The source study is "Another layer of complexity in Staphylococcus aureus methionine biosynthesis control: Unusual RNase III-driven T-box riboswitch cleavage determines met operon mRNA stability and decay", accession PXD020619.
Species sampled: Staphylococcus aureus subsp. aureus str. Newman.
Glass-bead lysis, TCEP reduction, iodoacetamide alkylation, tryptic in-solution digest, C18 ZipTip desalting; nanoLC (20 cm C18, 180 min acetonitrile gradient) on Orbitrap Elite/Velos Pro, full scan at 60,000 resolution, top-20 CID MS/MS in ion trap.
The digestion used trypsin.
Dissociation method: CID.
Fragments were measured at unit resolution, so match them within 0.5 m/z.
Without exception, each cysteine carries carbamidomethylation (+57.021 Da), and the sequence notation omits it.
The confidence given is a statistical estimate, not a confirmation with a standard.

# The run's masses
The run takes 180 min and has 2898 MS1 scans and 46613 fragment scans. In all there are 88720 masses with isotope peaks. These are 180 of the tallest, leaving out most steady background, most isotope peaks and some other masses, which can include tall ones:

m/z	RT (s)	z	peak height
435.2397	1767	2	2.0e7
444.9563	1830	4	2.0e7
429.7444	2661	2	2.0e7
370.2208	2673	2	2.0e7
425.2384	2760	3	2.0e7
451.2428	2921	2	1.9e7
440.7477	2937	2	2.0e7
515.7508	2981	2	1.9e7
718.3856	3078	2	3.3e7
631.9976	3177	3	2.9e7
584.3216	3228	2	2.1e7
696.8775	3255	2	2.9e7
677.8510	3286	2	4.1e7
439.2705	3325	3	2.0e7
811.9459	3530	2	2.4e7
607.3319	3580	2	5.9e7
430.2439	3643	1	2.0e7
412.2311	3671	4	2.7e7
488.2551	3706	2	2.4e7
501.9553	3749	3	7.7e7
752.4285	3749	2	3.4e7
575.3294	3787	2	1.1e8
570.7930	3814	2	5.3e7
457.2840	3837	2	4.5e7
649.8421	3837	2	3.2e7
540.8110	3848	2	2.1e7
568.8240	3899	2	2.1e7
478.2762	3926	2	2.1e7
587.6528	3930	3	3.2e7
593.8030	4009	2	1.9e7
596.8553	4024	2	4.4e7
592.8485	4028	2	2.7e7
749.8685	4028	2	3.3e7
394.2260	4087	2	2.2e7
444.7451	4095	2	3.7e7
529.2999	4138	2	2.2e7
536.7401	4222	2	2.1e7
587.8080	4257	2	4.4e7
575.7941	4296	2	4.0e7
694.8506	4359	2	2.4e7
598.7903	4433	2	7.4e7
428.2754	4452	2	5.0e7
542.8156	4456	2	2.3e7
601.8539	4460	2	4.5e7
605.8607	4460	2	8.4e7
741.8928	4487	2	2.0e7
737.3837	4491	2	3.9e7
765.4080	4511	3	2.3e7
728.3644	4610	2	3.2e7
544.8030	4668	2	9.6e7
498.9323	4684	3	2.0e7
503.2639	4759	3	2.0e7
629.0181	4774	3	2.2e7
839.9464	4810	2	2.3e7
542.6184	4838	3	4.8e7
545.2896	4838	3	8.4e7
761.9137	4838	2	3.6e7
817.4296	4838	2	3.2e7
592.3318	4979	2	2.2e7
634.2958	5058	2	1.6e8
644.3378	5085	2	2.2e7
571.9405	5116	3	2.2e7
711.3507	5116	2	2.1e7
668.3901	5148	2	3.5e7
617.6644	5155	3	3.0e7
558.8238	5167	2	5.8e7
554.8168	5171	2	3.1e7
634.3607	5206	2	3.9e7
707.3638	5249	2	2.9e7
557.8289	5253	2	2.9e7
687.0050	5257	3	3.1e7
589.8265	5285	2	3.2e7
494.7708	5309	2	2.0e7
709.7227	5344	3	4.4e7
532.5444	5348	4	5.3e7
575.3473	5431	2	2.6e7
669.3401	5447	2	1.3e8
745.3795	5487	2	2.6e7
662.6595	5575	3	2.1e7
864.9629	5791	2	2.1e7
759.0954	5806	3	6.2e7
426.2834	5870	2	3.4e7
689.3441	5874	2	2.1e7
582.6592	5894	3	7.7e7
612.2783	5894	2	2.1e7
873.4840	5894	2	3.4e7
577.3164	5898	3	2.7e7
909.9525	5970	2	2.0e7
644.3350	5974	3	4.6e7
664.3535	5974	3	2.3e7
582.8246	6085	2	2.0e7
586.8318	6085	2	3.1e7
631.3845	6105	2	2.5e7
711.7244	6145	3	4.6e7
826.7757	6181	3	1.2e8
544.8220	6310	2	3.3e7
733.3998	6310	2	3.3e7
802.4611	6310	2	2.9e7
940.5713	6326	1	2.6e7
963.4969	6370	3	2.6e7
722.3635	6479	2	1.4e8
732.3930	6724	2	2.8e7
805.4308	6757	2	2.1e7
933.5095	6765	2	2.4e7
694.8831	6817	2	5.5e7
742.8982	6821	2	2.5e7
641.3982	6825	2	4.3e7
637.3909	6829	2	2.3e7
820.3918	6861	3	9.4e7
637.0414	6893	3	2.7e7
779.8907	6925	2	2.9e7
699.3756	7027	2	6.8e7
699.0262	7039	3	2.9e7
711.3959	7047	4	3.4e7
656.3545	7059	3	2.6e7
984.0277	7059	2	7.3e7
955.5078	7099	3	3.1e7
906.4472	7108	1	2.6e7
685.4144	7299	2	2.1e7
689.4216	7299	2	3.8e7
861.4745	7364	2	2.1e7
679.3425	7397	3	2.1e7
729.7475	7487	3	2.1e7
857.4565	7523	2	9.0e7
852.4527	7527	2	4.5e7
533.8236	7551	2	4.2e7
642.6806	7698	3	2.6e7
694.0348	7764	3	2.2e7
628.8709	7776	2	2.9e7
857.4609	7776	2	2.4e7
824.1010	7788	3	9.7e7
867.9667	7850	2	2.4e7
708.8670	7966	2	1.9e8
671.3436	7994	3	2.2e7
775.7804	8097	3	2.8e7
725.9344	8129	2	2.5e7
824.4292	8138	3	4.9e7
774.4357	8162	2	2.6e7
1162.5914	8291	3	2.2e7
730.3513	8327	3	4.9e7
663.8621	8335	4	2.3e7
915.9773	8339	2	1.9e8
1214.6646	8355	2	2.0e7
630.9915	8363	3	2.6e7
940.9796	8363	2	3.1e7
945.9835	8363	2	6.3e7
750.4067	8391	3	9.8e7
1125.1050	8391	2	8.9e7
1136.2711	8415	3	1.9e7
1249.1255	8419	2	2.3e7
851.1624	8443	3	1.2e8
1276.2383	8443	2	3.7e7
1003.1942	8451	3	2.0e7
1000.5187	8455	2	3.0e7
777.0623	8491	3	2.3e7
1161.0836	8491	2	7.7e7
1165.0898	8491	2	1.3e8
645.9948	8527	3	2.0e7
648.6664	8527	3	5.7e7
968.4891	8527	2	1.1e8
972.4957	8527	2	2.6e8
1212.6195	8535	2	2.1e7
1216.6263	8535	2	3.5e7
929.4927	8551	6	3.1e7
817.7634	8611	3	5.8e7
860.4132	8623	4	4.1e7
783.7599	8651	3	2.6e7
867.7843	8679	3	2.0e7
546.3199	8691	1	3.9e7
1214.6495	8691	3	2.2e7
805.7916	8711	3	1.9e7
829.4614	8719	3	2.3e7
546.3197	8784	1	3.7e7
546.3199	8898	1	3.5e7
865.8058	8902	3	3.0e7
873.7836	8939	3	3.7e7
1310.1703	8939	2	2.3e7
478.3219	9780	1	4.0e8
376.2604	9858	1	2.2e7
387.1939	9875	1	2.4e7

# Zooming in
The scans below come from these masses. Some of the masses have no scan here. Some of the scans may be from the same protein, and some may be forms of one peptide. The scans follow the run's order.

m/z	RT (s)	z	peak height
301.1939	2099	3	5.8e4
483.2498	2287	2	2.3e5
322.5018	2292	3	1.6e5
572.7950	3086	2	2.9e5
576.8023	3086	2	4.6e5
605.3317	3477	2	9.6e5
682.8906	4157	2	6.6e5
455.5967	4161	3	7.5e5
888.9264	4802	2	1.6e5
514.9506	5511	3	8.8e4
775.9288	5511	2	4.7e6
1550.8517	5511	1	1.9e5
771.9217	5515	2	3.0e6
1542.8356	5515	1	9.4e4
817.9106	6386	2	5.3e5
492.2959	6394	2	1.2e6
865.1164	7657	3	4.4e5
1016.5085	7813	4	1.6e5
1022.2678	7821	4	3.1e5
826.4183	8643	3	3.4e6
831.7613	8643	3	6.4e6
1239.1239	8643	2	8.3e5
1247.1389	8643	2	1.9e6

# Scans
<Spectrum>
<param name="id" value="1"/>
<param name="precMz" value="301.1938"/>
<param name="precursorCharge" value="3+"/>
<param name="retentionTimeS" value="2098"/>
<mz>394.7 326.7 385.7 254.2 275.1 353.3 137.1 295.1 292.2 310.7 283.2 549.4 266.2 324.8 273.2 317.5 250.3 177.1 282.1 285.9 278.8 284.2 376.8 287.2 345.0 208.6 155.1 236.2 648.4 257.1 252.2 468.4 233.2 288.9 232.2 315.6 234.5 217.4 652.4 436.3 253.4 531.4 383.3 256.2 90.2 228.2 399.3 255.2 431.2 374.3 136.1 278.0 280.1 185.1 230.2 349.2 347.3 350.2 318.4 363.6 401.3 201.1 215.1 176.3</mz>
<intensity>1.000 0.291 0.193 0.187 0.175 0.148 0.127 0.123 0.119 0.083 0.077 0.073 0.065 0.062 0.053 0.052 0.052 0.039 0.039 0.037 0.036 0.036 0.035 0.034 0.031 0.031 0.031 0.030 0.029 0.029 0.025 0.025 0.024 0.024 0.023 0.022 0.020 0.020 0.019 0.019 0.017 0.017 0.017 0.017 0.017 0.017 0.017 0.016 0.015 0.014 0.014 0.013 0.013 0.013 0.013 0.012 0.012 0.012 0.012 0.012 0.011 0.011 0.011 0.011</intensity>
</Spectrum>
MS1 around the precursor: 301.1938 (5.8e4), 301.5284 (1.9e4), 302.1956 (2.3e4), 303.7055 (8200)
Best hit: IK[Label:13C(6)15N(2)]PSDVVK[Label:13C(6)15N(2)]
Confidence: high, 99%
Protein: Glutamyl-tRNA(Gln) amidotransferase subunit A (gatA, A6QIC8)
Peak annotations: y7²⁺ 394.7 | y6²⁺ 326.7 | y2 254.2 | b5²⁺ 275.1 | y3 353.3 | y1-H2O 137.1 | b5 549.4 | b6²⁺ 324.8 | b2 250.3 | y1 155.1 | y2-H2O 236.2 | b6 648.4 | y4 468.4 | b2-NH3 233.2 | b2-H2O 232.2

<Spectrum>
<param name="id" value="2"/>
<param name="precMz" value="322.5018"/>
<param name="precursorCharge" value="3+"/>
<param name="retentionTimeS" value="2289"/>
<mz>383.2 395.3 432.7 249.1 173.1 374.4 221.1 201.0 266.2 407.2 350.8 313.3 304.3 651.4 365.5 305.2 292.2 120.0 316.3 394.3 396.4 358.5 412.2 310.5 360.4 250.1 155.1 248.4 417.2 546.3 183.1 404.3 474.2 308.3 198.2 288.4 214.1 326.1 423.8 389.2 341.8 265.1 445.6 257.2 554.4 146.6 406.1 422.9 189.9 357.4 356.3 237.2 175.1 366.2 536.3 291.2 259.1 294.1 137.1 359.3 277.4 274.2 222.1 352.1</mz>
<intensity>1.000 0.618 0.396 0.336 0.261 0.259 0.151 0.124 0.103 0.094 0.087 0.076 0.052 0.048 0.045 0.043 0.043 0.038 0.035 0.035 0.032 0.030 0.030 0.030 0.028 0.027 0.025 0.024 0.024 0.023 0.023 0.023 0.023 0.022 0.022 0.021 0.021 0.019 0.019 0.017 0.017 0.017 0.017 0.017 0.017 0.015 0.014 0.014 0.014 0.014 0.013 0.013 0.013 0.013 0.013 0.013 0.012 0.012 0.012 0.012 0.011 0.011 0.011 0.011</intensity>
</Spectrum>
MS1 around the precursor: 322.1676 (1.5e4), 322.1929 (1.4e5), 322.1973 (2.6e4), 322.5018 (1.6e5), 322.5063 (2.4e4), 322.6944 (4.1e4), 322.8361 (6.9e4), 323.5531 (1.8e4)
Best hit: TVNPFDHK[Label:13C(6)15N(2)]
Confidence: high, 99%
Protein: Glutamyl-tRNA(Gln) amidotransferase subunit A (gatA, A6QIC8)
Peak annotations: y6²⁺ 383.2 | y7²⁺ 432.7 | a2 173.1 | y6-H2O²⁺ 374.4 | b2 201.0 | y3 407.2 | y5 651.4 | y2 292.2 | immonium F 120.0 | b4 412.2 | y1 155.1 | b2-H2O 183.1

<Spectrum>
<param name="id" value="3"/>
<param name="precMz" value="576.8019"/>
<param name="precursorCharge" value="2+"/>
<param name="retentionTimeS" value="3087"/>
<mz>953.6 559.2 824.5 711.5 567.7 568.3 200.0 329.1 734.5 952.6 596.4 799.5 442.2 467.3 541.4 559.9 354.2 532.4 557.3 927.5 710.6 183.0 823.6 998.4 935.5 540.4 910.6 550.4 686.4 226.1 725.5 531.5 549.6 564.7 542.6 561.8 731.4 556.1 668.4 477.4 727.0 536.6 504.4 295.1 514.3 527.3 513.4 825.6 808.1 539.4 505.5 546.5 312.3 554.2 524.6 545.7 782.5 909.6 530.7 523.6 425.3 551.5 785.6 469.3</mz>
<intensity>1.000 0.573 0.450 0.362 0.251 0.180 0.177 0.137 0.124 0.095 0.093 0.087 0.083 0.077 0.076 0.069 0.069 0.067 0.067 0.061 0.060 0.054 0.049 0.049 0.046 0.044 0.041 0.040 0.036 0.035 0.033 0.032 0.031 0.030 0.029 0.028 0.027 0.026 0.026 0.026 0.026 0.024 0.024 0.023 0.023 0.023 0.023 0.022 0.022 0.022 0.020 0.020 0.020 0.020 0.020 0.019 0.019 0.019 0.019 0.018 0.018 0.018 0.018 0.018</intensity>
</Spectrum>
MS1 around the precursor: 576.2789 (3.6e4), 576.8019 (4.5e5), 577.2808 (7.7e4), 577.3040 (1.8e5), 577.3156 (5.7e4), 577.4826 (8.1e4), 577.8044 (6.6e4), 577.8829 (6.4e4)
Best hit: AQELDELQAK[Label:13C(6)15N(2)]
Confidence: high, 99%
Protein: Glutamyl-tRNA(Gln) amidotransferase subunit A (gatA, A6QIC8)
Peak annotations: y8 953.6 | y7 824.5 | y6 711.5 | prec-H2O²⁺ 567.7 | b2 200.0 | b3 329.1 | y5 596.4 | b7 799.5 | b4 442.2 | y4 467.3 | y3 354.2 | b5 557.3 | b8 927.5 | b2-NH3 183.0 | b9 998.4 | y8-H2O 935.5 | b5-NH3 540.4 | b8-NH3 910.6 | b6 686.4 | y2 226.1 | b6-H2O 668.4 | y7 iso1 825.6 | b5-H2O 539.4 | b3-NH3 312.3 | b4-NH3 425.3

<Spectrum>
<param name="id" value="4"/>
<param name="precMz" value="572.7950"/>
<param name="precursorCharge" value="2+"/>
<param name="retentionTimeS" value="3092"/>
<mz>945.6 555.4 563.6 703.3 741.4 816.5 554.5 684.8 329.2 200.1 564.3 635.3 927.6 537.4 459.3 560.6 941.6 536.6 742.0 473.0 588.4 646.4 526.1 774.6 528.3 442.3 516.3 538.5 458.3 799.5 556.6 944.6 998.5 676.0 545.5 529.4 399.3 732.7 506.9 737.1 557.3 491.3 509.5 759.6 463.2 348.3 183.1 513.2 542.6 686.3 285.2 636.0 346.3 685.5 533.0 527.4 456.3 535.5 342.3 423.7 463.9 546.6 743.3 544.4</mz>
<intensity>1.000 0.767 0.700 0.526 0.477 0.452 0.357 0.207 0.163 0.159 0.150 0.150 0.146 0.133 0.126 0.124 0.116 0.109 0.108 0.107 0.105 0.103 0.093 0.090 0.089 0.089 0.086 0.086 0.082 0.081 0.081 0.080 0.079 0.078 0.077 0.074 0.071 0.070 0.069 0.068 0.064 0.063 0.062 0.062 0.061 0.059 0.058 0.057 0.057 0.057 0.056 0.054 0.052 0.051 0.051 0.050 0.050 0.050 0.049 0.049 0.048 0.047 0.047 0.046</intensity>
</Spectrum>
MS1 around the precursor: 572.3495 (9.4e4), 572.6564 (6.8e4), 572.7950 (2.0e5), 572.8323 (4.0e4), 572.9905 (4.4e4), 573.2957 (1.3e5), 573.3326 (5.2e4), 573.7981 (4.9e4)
Relative to scan 3, the neutral mass is about 8.01 Da lighter. The peaks in common include scan 3's b2, b3, b4, b5, b7 and b9. Moved by the same mass: that scan's y3 to 346.3, y4 to 459.3, y5 to 588.4, y6 to 703.3, y7 to 816.5.
Best hit: AQELDELQAK
Confidence: high, 99%
Protein: Glutamyl-tRNA(Gln) amidotransferase subunit A (gatA, A6QIC8)
Peak annotations: y8 945.6 | prec-H2O²⁺ 563.6 | y6 703.3 | y7 816.5 | b3 329.2 | b2 200.1 | b8 or y8-H2O 927.6 | y9²⁺ 537.4 | y4 459.3 | y5 588.4 | y9-H2O²⁺ 528.3 | b4 442.3 | b7 799.5 | b9 998.5 | b5 557.3 | b2-NH3 183.1 | y3 346.3 | y6-H2O 685.5

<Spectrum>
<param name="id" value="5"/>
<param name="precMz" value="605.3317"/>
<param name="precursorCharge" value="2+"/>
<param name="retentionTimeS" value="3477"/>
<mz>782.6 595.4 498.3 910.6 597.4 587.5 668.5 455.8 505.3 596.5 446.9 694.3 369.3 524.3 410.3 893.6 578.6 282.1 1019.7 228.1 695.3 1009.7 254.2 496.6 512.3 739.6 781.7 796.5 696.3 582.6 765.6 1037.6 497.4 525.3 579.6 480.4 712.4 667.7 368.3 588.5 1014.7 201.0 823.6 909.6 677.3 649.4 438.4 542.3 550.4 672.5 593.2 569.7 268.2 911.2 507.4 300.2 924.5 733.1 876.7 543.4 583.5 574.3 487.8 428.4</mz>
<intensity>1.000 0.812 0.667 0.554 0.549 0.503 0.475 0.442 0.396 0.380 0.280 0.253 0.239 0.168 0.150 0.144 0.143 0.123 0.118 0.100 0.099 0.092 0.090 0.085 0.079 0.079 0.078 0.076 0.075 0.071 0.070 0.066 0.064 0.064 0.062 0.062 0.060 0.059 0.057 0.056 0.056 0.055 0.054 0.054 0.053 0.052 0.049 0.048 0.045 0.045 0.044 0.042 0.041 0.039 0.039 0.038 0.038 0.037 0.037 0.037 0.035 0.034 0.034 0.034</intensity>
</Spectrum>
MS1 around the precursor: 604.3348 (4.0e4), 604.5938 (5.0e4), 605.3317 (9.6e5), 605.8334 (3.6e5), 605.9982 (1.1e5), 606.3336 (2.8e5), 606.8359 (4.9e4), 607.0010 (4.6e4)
Best hit: EAVQNAVETLK[Label:13C(6)15N(2)]
Confidence: high, 99%
Protein: Glutamyl-tRNA(Gln) amidotransferase subunit A (gatA, A6QIC8)
Peak annotations: y7 782.6 | b6-H2O 595.4 | y4 498.3 | y8 910.6 | y5 597.4 | y6 668.5 | y8²⁺ 455.8 | y9²⁺ 505.3 | y8-H2O²⁺ 446.9 | b7-H2O 694.3 | y3 369.3 | b5-H2O 524.3 | b4-H2O 410.3 | y8-NH3 893.6 | b3-H2O 282.1 | b7-H2O iso1 695.3 | y9 1009.7 | y9-H2O²⁺ 496.6 | y7-NH3 765.6 | b10-H2O 1037.6 | y4-H2O 480.4 | b7 712.4 | b2 201.0 | b5 542.3 | y2 268.2 | b3 300.2 | b9-H2O 924.5 | b4 428.4

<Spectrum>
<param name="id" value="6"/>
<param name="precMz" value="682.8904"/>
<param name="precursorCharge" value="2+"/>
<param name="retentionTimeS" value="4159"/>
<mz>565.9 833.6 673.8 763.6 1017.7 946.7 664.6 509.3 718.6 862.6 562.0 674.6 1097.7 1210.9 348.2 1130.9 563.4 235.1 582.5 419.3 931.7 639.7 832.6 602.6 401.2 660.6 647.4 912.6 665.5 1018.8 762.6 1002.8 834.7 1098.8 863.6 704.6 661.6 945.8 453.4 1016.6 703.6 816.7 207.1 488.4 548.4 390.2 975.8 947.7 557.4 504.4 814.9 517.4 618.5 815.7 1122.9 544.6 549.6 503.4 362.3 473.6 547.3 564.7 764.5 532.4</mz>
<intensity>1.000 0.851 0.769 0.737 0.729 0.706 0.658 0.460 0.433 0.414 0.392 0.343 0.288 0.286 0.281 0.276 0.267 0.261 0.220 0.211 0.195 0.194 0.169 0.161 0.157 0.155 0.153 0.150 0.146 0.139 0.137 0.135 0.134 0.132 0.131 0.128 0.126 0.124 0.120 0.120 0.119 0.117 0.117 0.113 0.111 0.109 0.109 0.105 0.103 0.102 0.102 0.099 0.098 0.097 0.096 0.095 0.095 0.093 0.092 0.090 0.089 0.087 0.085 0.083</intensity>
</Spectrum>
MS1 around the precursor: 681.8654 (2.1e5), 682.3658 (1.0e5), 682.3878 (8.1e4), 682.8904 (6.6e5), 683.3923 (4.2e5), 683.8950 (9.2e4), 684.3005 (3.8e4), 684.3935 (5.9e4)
Best hit: SFLALDK[Label:13C(6)15N(2)]ENAIK[Label:13C(6)15N(2)]
Confidence: high, 99%
Protein: Glutamyl-tRNA(Gln) amidotransferase subunit A (gatA, A6QIC8)
Peak annotations: y10²⁺ 565.9 | y7 833.6 | prec-H2O²⁺ 673.8 | y9 1017.7 | y8 946.7 | y9²⁺ 509.3 | y6 718.6 | b10 1097.7 | b11 1210.9 | b3 348.2 | y10 1130.9 | b2 235.1 | y5 582.5 | b4 419.3 | y11²⁺ 639.7 | b4-H2O 401.2 | b6 647.4 | b8 912.6 | y9 iso1 1018.8 | y7 iso1 834.7 | b10 iso1 1098.8 | y4 453.4 | a2 207.1 | y8 iso1 947.7 | a5 504.4 | b5 532.4

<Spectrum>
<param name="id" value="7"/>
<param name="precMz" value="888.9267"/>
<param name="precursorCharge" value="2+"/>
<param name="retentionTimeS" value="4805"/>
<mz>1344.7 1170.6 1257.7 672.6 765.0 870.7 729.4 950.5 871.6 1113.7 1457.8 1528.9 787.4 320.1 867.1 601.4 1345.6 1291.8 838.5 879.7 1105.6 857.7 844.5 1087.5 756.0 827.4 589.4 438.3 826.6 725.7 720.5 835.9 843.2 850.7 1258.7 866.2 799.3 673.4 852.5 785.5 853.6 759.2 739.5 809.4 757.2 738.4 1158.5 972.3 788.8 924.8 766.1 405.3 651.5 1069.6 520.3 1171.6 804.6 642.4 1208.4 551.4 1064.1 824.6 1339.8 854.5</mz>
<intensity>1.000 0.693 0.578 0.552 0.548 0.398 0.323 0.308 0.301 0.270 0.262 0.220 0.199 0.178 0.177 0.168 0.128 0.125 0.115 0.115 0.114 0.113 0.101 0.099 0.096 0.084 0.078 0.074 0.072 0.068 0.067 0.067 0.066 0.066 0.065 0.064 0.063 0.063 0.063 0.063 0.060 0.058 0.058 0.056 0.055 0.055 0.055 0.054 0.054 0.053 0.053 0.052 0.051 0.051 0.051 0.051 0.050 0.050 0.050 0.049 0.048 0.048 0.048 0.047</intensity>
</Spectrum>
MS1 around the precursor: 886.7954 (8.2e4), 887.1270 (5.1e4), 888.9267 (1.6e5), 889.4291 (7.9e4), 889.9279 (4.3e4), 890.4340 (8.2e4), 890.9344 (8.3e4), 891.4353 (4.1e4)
Best hit: TFALSSGYYDAYYKK
Confidence: high, 99%
Protein: Glutamyl-tRNA(Gln) amidotransferase subunit A (gatA, A6QIC8)
Peak annotations: y11 1344.7 | y9 1170.6 | y10 1257.7 | y5 672.6 | y13²⁺ 765.0 | y12²⁺ 729.4 | y7 950.5 | y8 1113.7 | y12 1457.8 | y13 1528.9 | y6 787.4 | b3 320.1 | y4 601.4 | y11 iso1 1345.6 | y14²⁺ 838.5 | prec-H2O²⁺ 879.7 | b10 1105.6 | b10-H2O 1087.5 | y13-H2O²⁺ 756.0 | b8 827.4 | b6-H2O 589.4 | y3 438.3 | y10 iso1 1258.7 | y5 iso1 673.4 | b8-H2O 809.4 | b11-H2O 1158.5 | a4 405.3 | b5 520.3 | y9 iso1 1171.6 | b12 1339.8

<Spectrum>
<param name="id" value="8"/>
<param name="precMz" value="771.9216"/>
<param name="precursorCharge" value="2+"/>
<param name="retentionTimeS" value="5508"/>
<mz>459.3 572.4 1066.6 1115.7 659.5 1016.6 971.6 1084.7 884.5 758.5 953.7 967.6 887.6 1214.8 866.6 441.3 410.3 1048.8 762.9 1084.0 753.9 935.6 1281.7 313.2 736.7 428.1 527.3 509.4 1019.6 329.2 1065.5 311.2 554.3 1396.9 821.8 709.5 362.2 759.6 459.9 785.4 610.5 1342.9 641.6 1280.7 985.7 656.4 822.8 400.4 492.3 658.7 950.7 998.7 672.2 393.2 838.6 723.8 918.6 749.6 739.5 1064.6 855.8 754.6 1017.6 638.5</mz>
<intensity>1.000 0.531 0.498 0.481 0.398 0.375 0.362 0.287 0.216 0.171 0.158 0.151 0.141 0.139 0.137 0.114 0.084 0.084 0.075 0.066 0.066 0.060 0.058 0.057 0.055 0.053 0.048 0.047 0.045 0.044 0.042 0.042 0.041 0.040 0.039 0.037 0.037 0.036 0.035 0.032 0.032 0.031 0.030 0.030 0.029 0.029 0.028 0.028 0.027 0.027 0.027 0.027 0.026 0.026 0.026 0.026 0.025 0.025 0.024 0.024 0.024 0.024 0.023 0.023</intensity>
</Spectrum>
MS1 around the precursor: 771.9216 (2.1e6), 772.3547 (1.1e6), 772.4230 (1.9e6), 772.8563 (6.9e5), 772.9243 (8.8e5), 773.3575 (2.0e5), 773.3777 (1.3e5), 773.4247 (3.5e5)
Best hit: SLGAVVEEVSLPNTK
Confidence: high, 99%
Protein: Glutamyl-tRNA(Gln) amidotransferase subunit A (gatA, A6QIC8)
Peak annotations: y4 459.3 | y5 572.4 | b11-H2O 1066.6 | y10 1115.7 | y6 659.5 | y9 1016.6 | b10 971.6 | b11 1084.7 | b9 884.5 | y7 758.5 | y8 887.6 | y11 1214.8 | b9-H2O 866.6 | y4-H2O 441.3 | b5-H2O 410.3 | b6 527.3 | b6-H2O 509.4 | b4 329.2 | b4-H2O 311.2 | y5-H2O 554.3 | b14 1396.9 | y3 362.2 | y7 iso1 759.6 | b8 785.4 | y13 1342.9 | b7 656.4 | a5 400.4 | y9-H2O 998.7 | y9 iso1 1017.6 | b7-H2O 638.5

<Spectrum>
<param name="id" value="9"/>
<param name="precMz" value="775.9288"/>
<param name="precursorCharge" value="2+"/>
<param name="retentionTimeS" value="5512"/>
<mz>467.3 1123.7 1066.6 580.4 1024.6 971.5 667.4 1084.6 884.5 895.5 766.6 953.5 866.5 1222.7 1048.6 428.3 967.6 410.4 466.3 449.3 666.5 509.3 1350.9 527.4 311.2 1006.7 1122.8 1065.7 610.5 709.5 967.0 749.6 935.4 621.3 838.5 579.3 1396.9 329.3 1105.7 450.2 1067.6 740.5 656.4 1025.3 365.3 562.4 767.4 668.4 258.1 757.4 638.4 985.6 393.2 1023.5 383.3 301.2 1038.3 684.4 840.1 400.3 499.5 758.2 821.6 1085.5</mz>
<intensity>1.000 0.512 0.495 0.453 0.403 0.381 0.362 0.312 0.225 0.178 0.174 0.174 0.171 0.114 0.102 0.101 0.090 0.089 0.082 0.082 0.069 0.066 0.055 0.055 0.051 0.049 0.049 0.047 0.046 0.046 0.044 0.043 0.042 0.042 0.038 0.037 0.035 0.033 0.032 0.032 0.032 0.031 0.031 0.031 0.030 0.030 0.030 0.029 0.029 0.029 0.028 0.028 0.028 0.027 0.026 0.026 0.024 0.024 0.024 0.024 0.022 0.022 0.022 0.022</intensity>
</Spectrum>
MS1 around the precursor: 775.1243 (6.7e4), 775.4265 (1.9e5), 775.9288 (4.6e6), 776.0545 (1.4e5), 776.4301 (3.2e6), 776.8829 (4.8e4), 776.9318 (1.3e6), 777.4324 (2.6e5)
Against scan 8, the neutral mass is about 8.01 Da heavier. The peaks in common include that scan's b4, b6, b7, b9, b10, b11 and b14. Shifted by that mass: that scan's y4 to 467.3, y5 to 580.4, y6 to 667.4, y7 to 766.6, y8 to 895.5.
Best hit: SLGAVVEEVSLPNTK[Label:13C(6)15N(2)]
Confidence: high, 99%
Protein: Glutamyl-tRNA(Gln) amidotransferase subunit A (gatA, A6QIC8)
Peak annotations: y4 467.3 | y10 1123.7 | b11-H2O 1066.6 | y5 580.4 | y9 1024.6 | b10 971.5 | y6 667.4 | b11 1084.6 | b9 884.5 | y8 895.5 | y7 766.6 | b10-H2O 953.5 | b9-H2O 866.5 | y11 1222.7 | b5 428.3 | b5-H2O 410.4 | y4-H2O 449.3 | b6-H2O 509.3 | y13 1350.9 | b6 527.4 | b4-H2O 311.2 | b14 1396.9 | b4 329.3 | y10-H2O 1105.7 | b11-H2O iso1 1067.6 | b7 656.4 | y6 iso1 668.4 | b3 258.1 | a8 757.4 | b7-H2O 638.4 | a4 301.2 | a5 400.3 | a6 499.5 | b11 iso1 1085.5

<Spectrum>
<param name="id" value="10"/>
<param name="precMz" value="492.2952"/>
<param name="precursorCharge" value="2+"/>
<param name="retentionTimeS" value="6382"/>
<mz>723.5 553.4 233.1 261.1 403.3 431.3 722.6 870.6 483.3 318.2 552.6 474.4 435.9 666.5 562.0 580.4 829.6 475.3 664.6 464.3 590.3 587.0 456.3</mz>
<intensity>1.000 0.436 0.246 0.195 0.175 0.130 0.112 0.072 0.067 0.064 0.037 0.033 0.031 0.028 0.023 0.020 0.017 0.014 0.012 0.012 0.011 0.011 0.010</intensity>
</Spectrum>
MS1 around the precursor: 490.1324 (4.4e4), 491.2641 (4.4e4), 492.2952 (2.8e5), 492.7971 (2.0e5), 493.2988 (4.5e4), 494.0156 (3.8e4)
Best hit: LFGIPMGIK[Label:13C(6)15N(2)]
Confidence: high, 99%
Protein: Glutamyl-tRNA(Gln) amidotransferase subunit A (gatA, A6QIC8)
Peak annotations: y7 723.5 | y5 553.4 | a2 233.1 | b2 261.1 | a4 403.3 | b4 431.3 | y8 870.6 | prec-H2O²⁺ 483.3 | b3 318.2 | y8²⁺ 435.9 | y6 666.5 | b8 829.6

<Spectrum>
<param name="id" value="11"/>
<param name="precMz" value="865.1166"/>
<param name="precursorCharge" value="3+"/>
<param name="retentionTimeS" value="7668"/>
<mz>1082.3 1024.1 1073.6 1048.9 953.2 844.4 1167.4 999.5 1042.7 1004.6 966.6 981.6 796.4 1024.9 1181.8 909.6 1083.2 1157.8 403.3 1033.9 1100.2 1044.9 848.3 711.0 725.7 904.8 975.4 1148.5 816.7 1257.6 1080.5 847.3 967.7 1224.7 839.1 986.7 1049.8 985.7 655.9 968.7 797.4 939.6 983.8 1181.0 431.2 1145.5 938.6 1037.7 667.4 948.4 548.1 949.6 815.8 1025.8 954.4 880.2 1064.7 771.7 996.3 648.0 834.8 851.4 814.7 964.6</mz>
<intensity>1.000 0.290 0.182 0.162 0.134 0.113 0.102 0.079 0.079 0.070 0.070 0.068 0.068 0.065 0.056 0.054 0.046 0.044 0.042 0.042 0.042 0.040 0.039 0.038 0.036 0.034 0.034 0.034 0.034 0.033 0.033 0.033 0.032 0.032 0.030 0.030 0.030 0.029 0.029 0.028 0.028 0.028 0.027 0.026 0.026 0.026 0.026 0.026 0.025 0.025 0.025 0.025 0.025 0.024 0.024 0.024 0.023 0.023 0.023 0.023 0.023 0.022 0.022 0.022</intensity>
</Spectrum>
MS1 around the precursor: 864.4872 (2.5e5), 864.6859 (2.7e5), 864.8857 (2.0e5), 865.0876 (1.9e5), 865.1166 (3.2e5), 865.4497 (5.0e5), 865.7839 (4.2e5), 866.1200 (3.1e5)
Best hit: LFGIPMGIKDNIITNGLETTCASK
Confidence: high, 99%
Protein: Glutamyl-tRNA(Gln) amidotransferase subunit A (gatA, A6QIC8)
Peak annotations: y20²⁺ 1082.3 | y22²⁺ 1167.4 | y9 966.6 | y7 796.4 | y11 1181.8 | y8 909.6 | y10 1080.5 | y9 iso1 967.7 | y7 iso1 797.4 | y6 667.4 | y12²⁺ 648.0

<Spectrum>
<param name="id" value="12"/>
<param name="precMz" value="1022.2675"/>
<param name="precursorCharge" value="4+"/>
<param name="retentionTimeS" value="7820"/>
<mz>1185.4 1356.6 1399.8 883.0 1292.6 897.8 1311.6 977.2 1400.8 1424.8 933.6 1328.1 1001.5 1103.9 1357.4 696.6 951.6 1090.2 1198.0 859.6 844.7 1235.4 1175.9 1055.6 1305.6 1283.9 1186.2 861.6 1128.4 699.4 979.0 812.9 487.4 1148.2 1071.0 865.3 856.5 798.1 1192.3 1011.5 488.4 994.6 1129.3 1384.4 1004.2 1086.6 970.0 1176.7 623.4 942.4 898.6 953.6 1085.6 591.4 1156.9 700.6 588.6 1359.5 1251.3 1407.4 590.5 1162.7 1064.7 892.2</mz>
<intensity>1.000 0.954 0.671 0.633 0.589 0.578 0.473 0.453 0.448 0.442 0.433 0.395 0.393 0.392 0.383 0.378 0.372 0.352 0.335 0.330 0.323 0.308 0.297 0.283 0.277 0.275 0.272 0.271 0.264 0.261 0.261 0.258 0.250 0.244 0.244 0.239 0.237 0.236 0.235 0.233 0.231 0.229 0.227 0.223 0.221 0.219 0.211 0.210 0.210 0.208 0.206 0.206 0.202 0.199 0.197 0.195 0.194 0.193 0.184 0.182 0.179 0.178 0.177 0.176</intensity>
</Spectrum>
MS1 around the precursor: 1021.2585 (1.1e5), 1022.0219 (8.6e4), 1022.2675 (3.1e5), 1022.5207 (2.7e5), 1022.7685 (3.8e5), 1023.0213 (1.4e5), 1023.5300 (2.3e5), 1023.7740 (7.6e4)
Best hit: NVK[Label:13C(6)15N(2)]DNAIVLEAISGADVNDSTSAPVDDVDFTSEIGK[Label:13C(6)15N(2)]DIK[Label:13C(6)15N(2)]
Confidence: medium, 80%
Other possibilities: none of these - very low, 20%
Protein: Glutamyl-tRNA(Gln) amidotransferase subunit A (gatA, A6QIC8), if the peptide is right
Peak annotations: y22²⁺ 1185.4 | y26²⁺ 1356.6 | y27²⁺ 1399.8 | y24²⁺ 1292.6 | b38³⁺ 1311.6 | y25²⁺ 1328.1 | b17²⁺ 859.6 | b36³⁺ 1235.4 | y21²⁺ 1128.4 | y20²⁺ 1071.0 | b10-H2O 1086.6 | b11²⁺ 588.6

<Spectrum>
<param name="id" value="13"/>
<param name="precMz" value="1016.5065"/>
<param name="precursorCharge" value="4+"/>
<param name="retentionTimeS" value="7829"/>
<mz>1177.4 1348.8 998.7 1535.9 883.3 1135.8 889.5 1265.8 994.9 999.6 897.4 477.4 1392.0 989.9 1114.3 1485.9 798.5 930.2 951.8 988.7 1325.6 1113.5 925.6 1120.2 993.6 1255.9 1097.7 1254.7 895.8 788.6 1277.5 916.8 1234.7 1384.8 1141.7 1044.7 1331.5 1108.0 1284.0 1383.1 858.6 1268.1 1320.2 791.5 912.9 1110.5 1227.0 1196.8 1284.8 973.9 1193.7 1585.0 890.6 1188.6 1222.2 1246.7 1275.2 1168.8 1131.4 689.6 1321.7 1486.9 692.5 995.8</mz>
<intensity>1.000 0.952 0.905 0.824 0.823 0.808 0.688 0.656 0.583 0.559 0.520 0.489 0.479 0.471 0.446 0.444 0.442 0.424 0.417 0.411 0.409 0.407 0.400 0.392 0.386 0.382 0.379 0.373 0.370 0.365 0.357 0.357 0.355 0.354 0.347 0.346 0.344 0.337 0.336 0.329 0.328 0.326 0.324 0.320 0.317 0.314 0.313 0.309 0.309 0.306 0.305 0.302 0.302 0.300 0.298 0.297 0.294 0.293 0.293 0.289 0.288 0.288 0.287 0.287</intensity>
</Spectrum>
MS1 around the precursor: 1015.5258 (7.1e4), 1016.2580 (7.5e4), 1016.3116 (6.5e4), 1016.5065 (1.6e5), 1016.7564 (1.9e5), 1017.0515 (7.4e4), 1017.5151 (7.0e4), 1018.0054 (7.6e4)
Best hit: NVKDNAIVLEAISGADVN[Deamidated]DSTSAPVDDVDFTSEIGKDIK
Confidence: low, 40%
Other possibilities: NVKDNAIVLEAISGADVNDSTSAPVDDVDFTSEIGKDIK picked at isotope +1 - very low, 25%; N[Deamidated]VKDNAIVLEAISGADVNDSTSAPVDDVDFTSEIGKDIK - very low, 10%; NVKDN[Deamidated]AIVLEAISGADVNDSTSAPVDDVDFTSEIGKDIK - very low, 5%; none of these - very low, 20%
Protein: Glutamyl-tRNA(Gln) amidotransferase subunit A (gatA, A6QIC8)
Peak annotations under the best match: y22²⁺ 1177.4 | y26²⁺ 1348.8 | y8 889.5 | y27²⁺ 1392.0 | y29³⁺ 989.9 | y21²⁺ 1120.2 | b22²⁺ 1108.0 | y25²⁺ 1320.2 | b18²⁺ 912.9 | y23²⁺ 1227.0 | y8 iso1 890.6 | y22-H2O²⁺ 1168.8

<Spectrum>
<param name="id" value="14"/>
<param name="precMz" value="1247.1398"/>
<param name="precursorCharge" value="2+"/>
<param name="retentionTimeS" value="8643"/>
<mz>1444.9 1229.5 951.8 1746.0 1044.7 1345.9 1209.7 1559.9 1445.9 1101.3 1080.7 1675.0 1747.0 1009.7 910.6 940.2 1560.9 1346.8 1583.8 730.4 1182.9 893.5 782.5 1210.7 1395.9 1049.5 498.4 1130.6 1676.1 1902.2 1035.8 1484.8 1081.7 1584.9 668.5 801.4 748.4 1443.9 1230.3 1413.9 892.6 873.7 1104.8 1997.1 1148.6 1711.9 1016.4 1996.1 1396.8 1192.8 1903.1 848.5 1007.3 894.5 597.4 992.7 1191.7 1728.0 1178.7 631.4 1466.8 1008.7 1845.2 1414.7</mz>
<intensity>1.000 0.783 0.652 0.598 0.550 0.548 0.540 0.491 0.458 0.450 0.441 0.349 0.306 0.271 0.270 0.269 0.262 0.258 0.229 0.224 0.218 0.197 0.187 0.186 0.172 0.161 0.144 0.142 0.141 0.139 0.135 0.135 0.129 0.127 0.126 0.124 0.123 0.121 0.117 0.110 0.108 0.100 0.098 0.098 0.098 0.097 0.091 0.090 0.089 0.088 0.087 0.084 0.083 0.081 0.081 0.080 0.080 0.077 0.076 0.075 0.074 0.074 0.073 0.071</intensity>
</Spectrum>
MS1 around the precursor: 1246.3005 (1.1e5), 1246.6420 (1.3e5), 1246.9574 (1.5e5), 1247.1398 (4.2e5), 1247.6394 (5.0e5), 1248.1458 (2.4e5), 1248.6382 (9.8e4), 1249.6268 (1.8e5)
Compared with scan 5, this peptide measures about 1283.62 Da heavier. Shared peaks include that scan's y4, y5, y6, y7, y8 and y9. Moved by the same mass: scan 5's b2 to 1484.8 (b14 here), b3 to 1583.8 (b15 here), b4 to 1711.9 (b16 here), b7 to 1996.1 (b19 here).
Best hit: EYLGEGVADDVK[Label:13C(6)15N(2)]EAVQNAVETLK[Label:13C(6)15N(2)]
Confidence: high, 99%
Protein: Glutamyl-tRNA(Gln) amidotransferase subunit A (gatA, A6QIC8)
Peak annotations: y13 1444.9 | y18²⁺ 951.8 | y16 1746.0 | y20²⁺ 1044.7 | y12 1345.9 | y11 1209.7 | y14 1559.9 | y13 iso1 1445.9 | y21²⁺ 1101.3 | y10 1080.7 | y15 1675.0 | y16 iso1 1747.0 | y9 1009.7 | y8 910.6 | y14 iso1 1560.9 | y12 iso1 1346.8 | b15 1583.8 | b7-H2O 730.4 | y22²⁺ 1182.9 | y8-NH3 893.5 | y7 782.5 | y11 iso1 1210.7 | b10 1049.5 | y4 498.4 | b11-H2O 1130.6 | y15 iso1 1676.1 | y18 1902.2 | y20-H2O²⁺ 1035.8 | b14 1484.8 | y10 iso1 1081.7 | b15 iso1 1584.9 | y6 668.5 | b8-H2O 801.4 | b7 748.4 | y8-H2O 892.6 | y16²⁺ 873.7 | b19 iso1 1997.1 | b11 1148.6 | b16 1711.9 | y19²⁺ 1016.4 | b19 1996.1 | y11-NH3 1192.8 | y18 iso1 1903.1 | y8-NH3 iso1 894.5 | y5 597.4 | y9-NH3 992.7 | y11-H2O 1191.7 | y16-H2O 1728.0 | b6-H2O 631.4 | b14-H2O 1466.8 | y17 1845.2

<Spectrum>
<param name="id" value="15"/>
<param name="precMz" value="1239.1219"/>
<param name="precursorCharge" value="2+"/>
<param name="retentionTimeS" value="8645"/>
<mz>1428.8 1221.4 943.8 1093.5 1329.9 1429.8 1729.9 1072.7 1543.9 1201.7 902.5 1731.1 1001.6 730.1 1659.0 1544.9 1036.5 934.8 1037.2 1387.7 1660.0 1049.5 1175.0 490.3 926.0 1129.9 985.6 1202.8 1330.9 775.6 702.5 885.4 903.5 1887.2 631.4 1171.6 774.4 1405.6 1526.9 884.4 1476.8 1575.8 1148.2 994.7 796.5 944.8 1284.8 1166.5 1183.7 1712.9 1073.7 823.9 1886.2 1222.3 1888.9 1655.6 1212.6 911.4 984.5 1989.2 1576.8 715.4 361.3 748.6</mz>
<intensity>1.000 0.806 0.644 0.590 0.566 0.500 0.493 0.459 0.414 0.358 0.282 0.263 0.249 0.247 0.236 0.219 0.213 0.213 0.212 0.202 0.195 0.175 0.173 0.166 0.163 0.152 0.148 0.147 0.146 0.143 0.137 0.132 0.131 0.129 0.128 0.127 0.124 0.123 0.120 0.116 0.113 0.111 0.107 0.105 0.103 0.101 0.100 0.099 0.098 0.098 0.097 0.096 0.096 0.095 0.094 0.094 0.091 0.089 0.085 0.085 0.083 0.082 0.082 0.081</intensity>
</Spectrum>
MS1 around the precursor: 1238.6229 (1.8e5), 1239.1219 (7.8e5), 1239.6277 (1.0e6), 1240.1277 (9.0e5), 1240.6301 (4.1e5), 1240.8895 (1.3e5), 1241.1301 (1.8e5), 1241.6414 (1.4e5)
Relative to scan 14, the neutral mass is about 16.04 Da lighter. Recurring here: that scan's b7 and b10. Shifted by that mass: that scan's y12 to 1329.9, y13 to 1428.8, y14 to 1543.9, y15 to 1659.0, y16 to 1729.9.
Best hit: EYLGEGVADDVKEAVQNAVETLK
Confidence: high, 99%
Protein: Glutamyl-tRNA(Gln) amidotransferase subunit A (gatA, A6QIC8)
Peak annotations: y13 1428.8 | y18²⁺ 943.8 | y21²⁺ 1093.5 | y12 1329.9 | y13 iso1 1429.8 | y16 1729.9 | y10 1072.7 | y14 1543.9 | y11 1201.7 | y8 902.5 | y16 iso1 1731.1 | y9 1001.6 | y15 1659.0 | y14 iso1 1544.9 | y20²⁺ 1036.5 | y18-H2O²⁺ 934.8 | b13-H2O 1387.7 | y15 iso1 1660.0 | b10 1049.5 | y4 490.3 | y11 iso1 1202.8 | y12 iso1 1330.9 | y8 iso1 903.5 | y18 iso1 1887.2 | b6-H2O 631.4 | y7 774.4 | b13 1405.6 | y14-NH3 1526.9 | b14 1476.8 | b15 1575.8 | b19²⁺ 994.7 | y11-H2O 1183.7 | y16-NH3 1712.9 | y10 iso1 1073.7 | y18 1886.2 | b18 1888.9 | y9-NH3 984.5 | b15 iso1 1576.8 | y3 361.3 | b7 748.6

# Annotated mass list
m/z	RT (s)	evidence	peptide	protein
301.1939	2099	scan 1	IK[Label:13C(6)15N(2)]PSDVVK[Label:13C(6)15N(2)]	gatA
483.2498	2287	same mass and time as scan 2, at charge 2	TVNPFDHK[Label:13C(6)15N(2)]	gatA
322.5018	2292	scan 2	TVNPFDHK[Label:13C(6)15N(2)]	gatA
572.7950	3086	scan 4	AQELDELQAK	gatA
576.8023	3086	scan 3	AQELDELQAK[Label:13C(6)15N(2)]	gatA
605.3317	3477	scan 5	EAVQNAVETLK[Label:13C(6)15N(2)]	gatA
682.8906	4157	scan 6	SFLALDK[Label:13C(6)15N(2)]ENAIK[Label:13C(6)15N(2)]	gatA
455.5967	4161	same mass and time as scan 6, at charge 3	SFLALDK[Label:13C(6)15N(2)]ENAIK[Label:13C(6)15N(2)]	gatA
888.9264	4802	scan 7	TFALSSGYYDAYYKK	gatA
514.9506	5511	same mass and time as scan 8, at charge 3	SLGAVVEEVSLPNTK	gatA
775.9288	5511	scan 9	SLGAVVEEVSLPNTK[Label:13C(6)15N(2)]	gatA
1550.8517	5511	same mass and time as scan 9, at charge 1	SLGAVVEEVSLPNTK[Label:13C(6)15N(2)]	gatA
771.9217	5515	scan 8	SLGAVVEEVSLPNTK	gatA
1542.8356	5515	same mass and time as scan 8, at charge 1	SLGAVVEEVSLPNTK	gatA
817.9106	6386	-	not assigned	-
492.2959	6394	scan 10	LFGIPMGIK[Label:13C(6)15N(2)]	gatA
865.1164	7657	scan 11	LFGIPMGIKDNIITNGLETTCASK	gatA
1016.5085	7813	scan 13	NVKDNAIVLEAISGADVN[Deamidated]DSTSAPVDDVDFTSEIGKDIK (modification uncertain)	gatA
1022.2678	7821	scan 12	NVK[Label:13C(6)15N(2)]DNAIVLEAISGADVNDSTSAPVDDVDFTSEIGK[Label:13C(6)15N(2)]DIK[Label:13C(6)15N(2)] (uncertain)	gatA, if the peptide is right
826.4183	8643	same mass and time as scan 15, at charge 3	EYLGEGVADDVKEAVQNAVETLK	gatA
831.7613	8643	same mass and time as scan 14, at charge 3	EYLGEGVADDVK[Label:13C(6)15N(2)]EAVQNAVETLK[Label:13C(6)15N(2)]	gatA
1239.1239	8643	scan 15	EYLGEGVADDVKEAVQNAVETLK	gatA
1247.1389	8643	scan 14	EYLGEGVADDVK[Label:13C(6)15N(2)]EAVQNAVETLK[Label:13C(6)15N(2)]	gatA

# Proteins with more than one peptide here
- Scans 1, 2, 3, 4, 5, 6, 7, 8, 9, 10, 11, 13, 14 and 15: 11 peptides of Glutamyl-tRNA(Gln) amidotransferase subunit A (gatA, A6QIC8). These scans cover residues 20-27, 42-53, 55-64, 71-94, 141-148, 219-257, 266-303 and 363-377 of its 485 residues. Scan 12 may belong here too.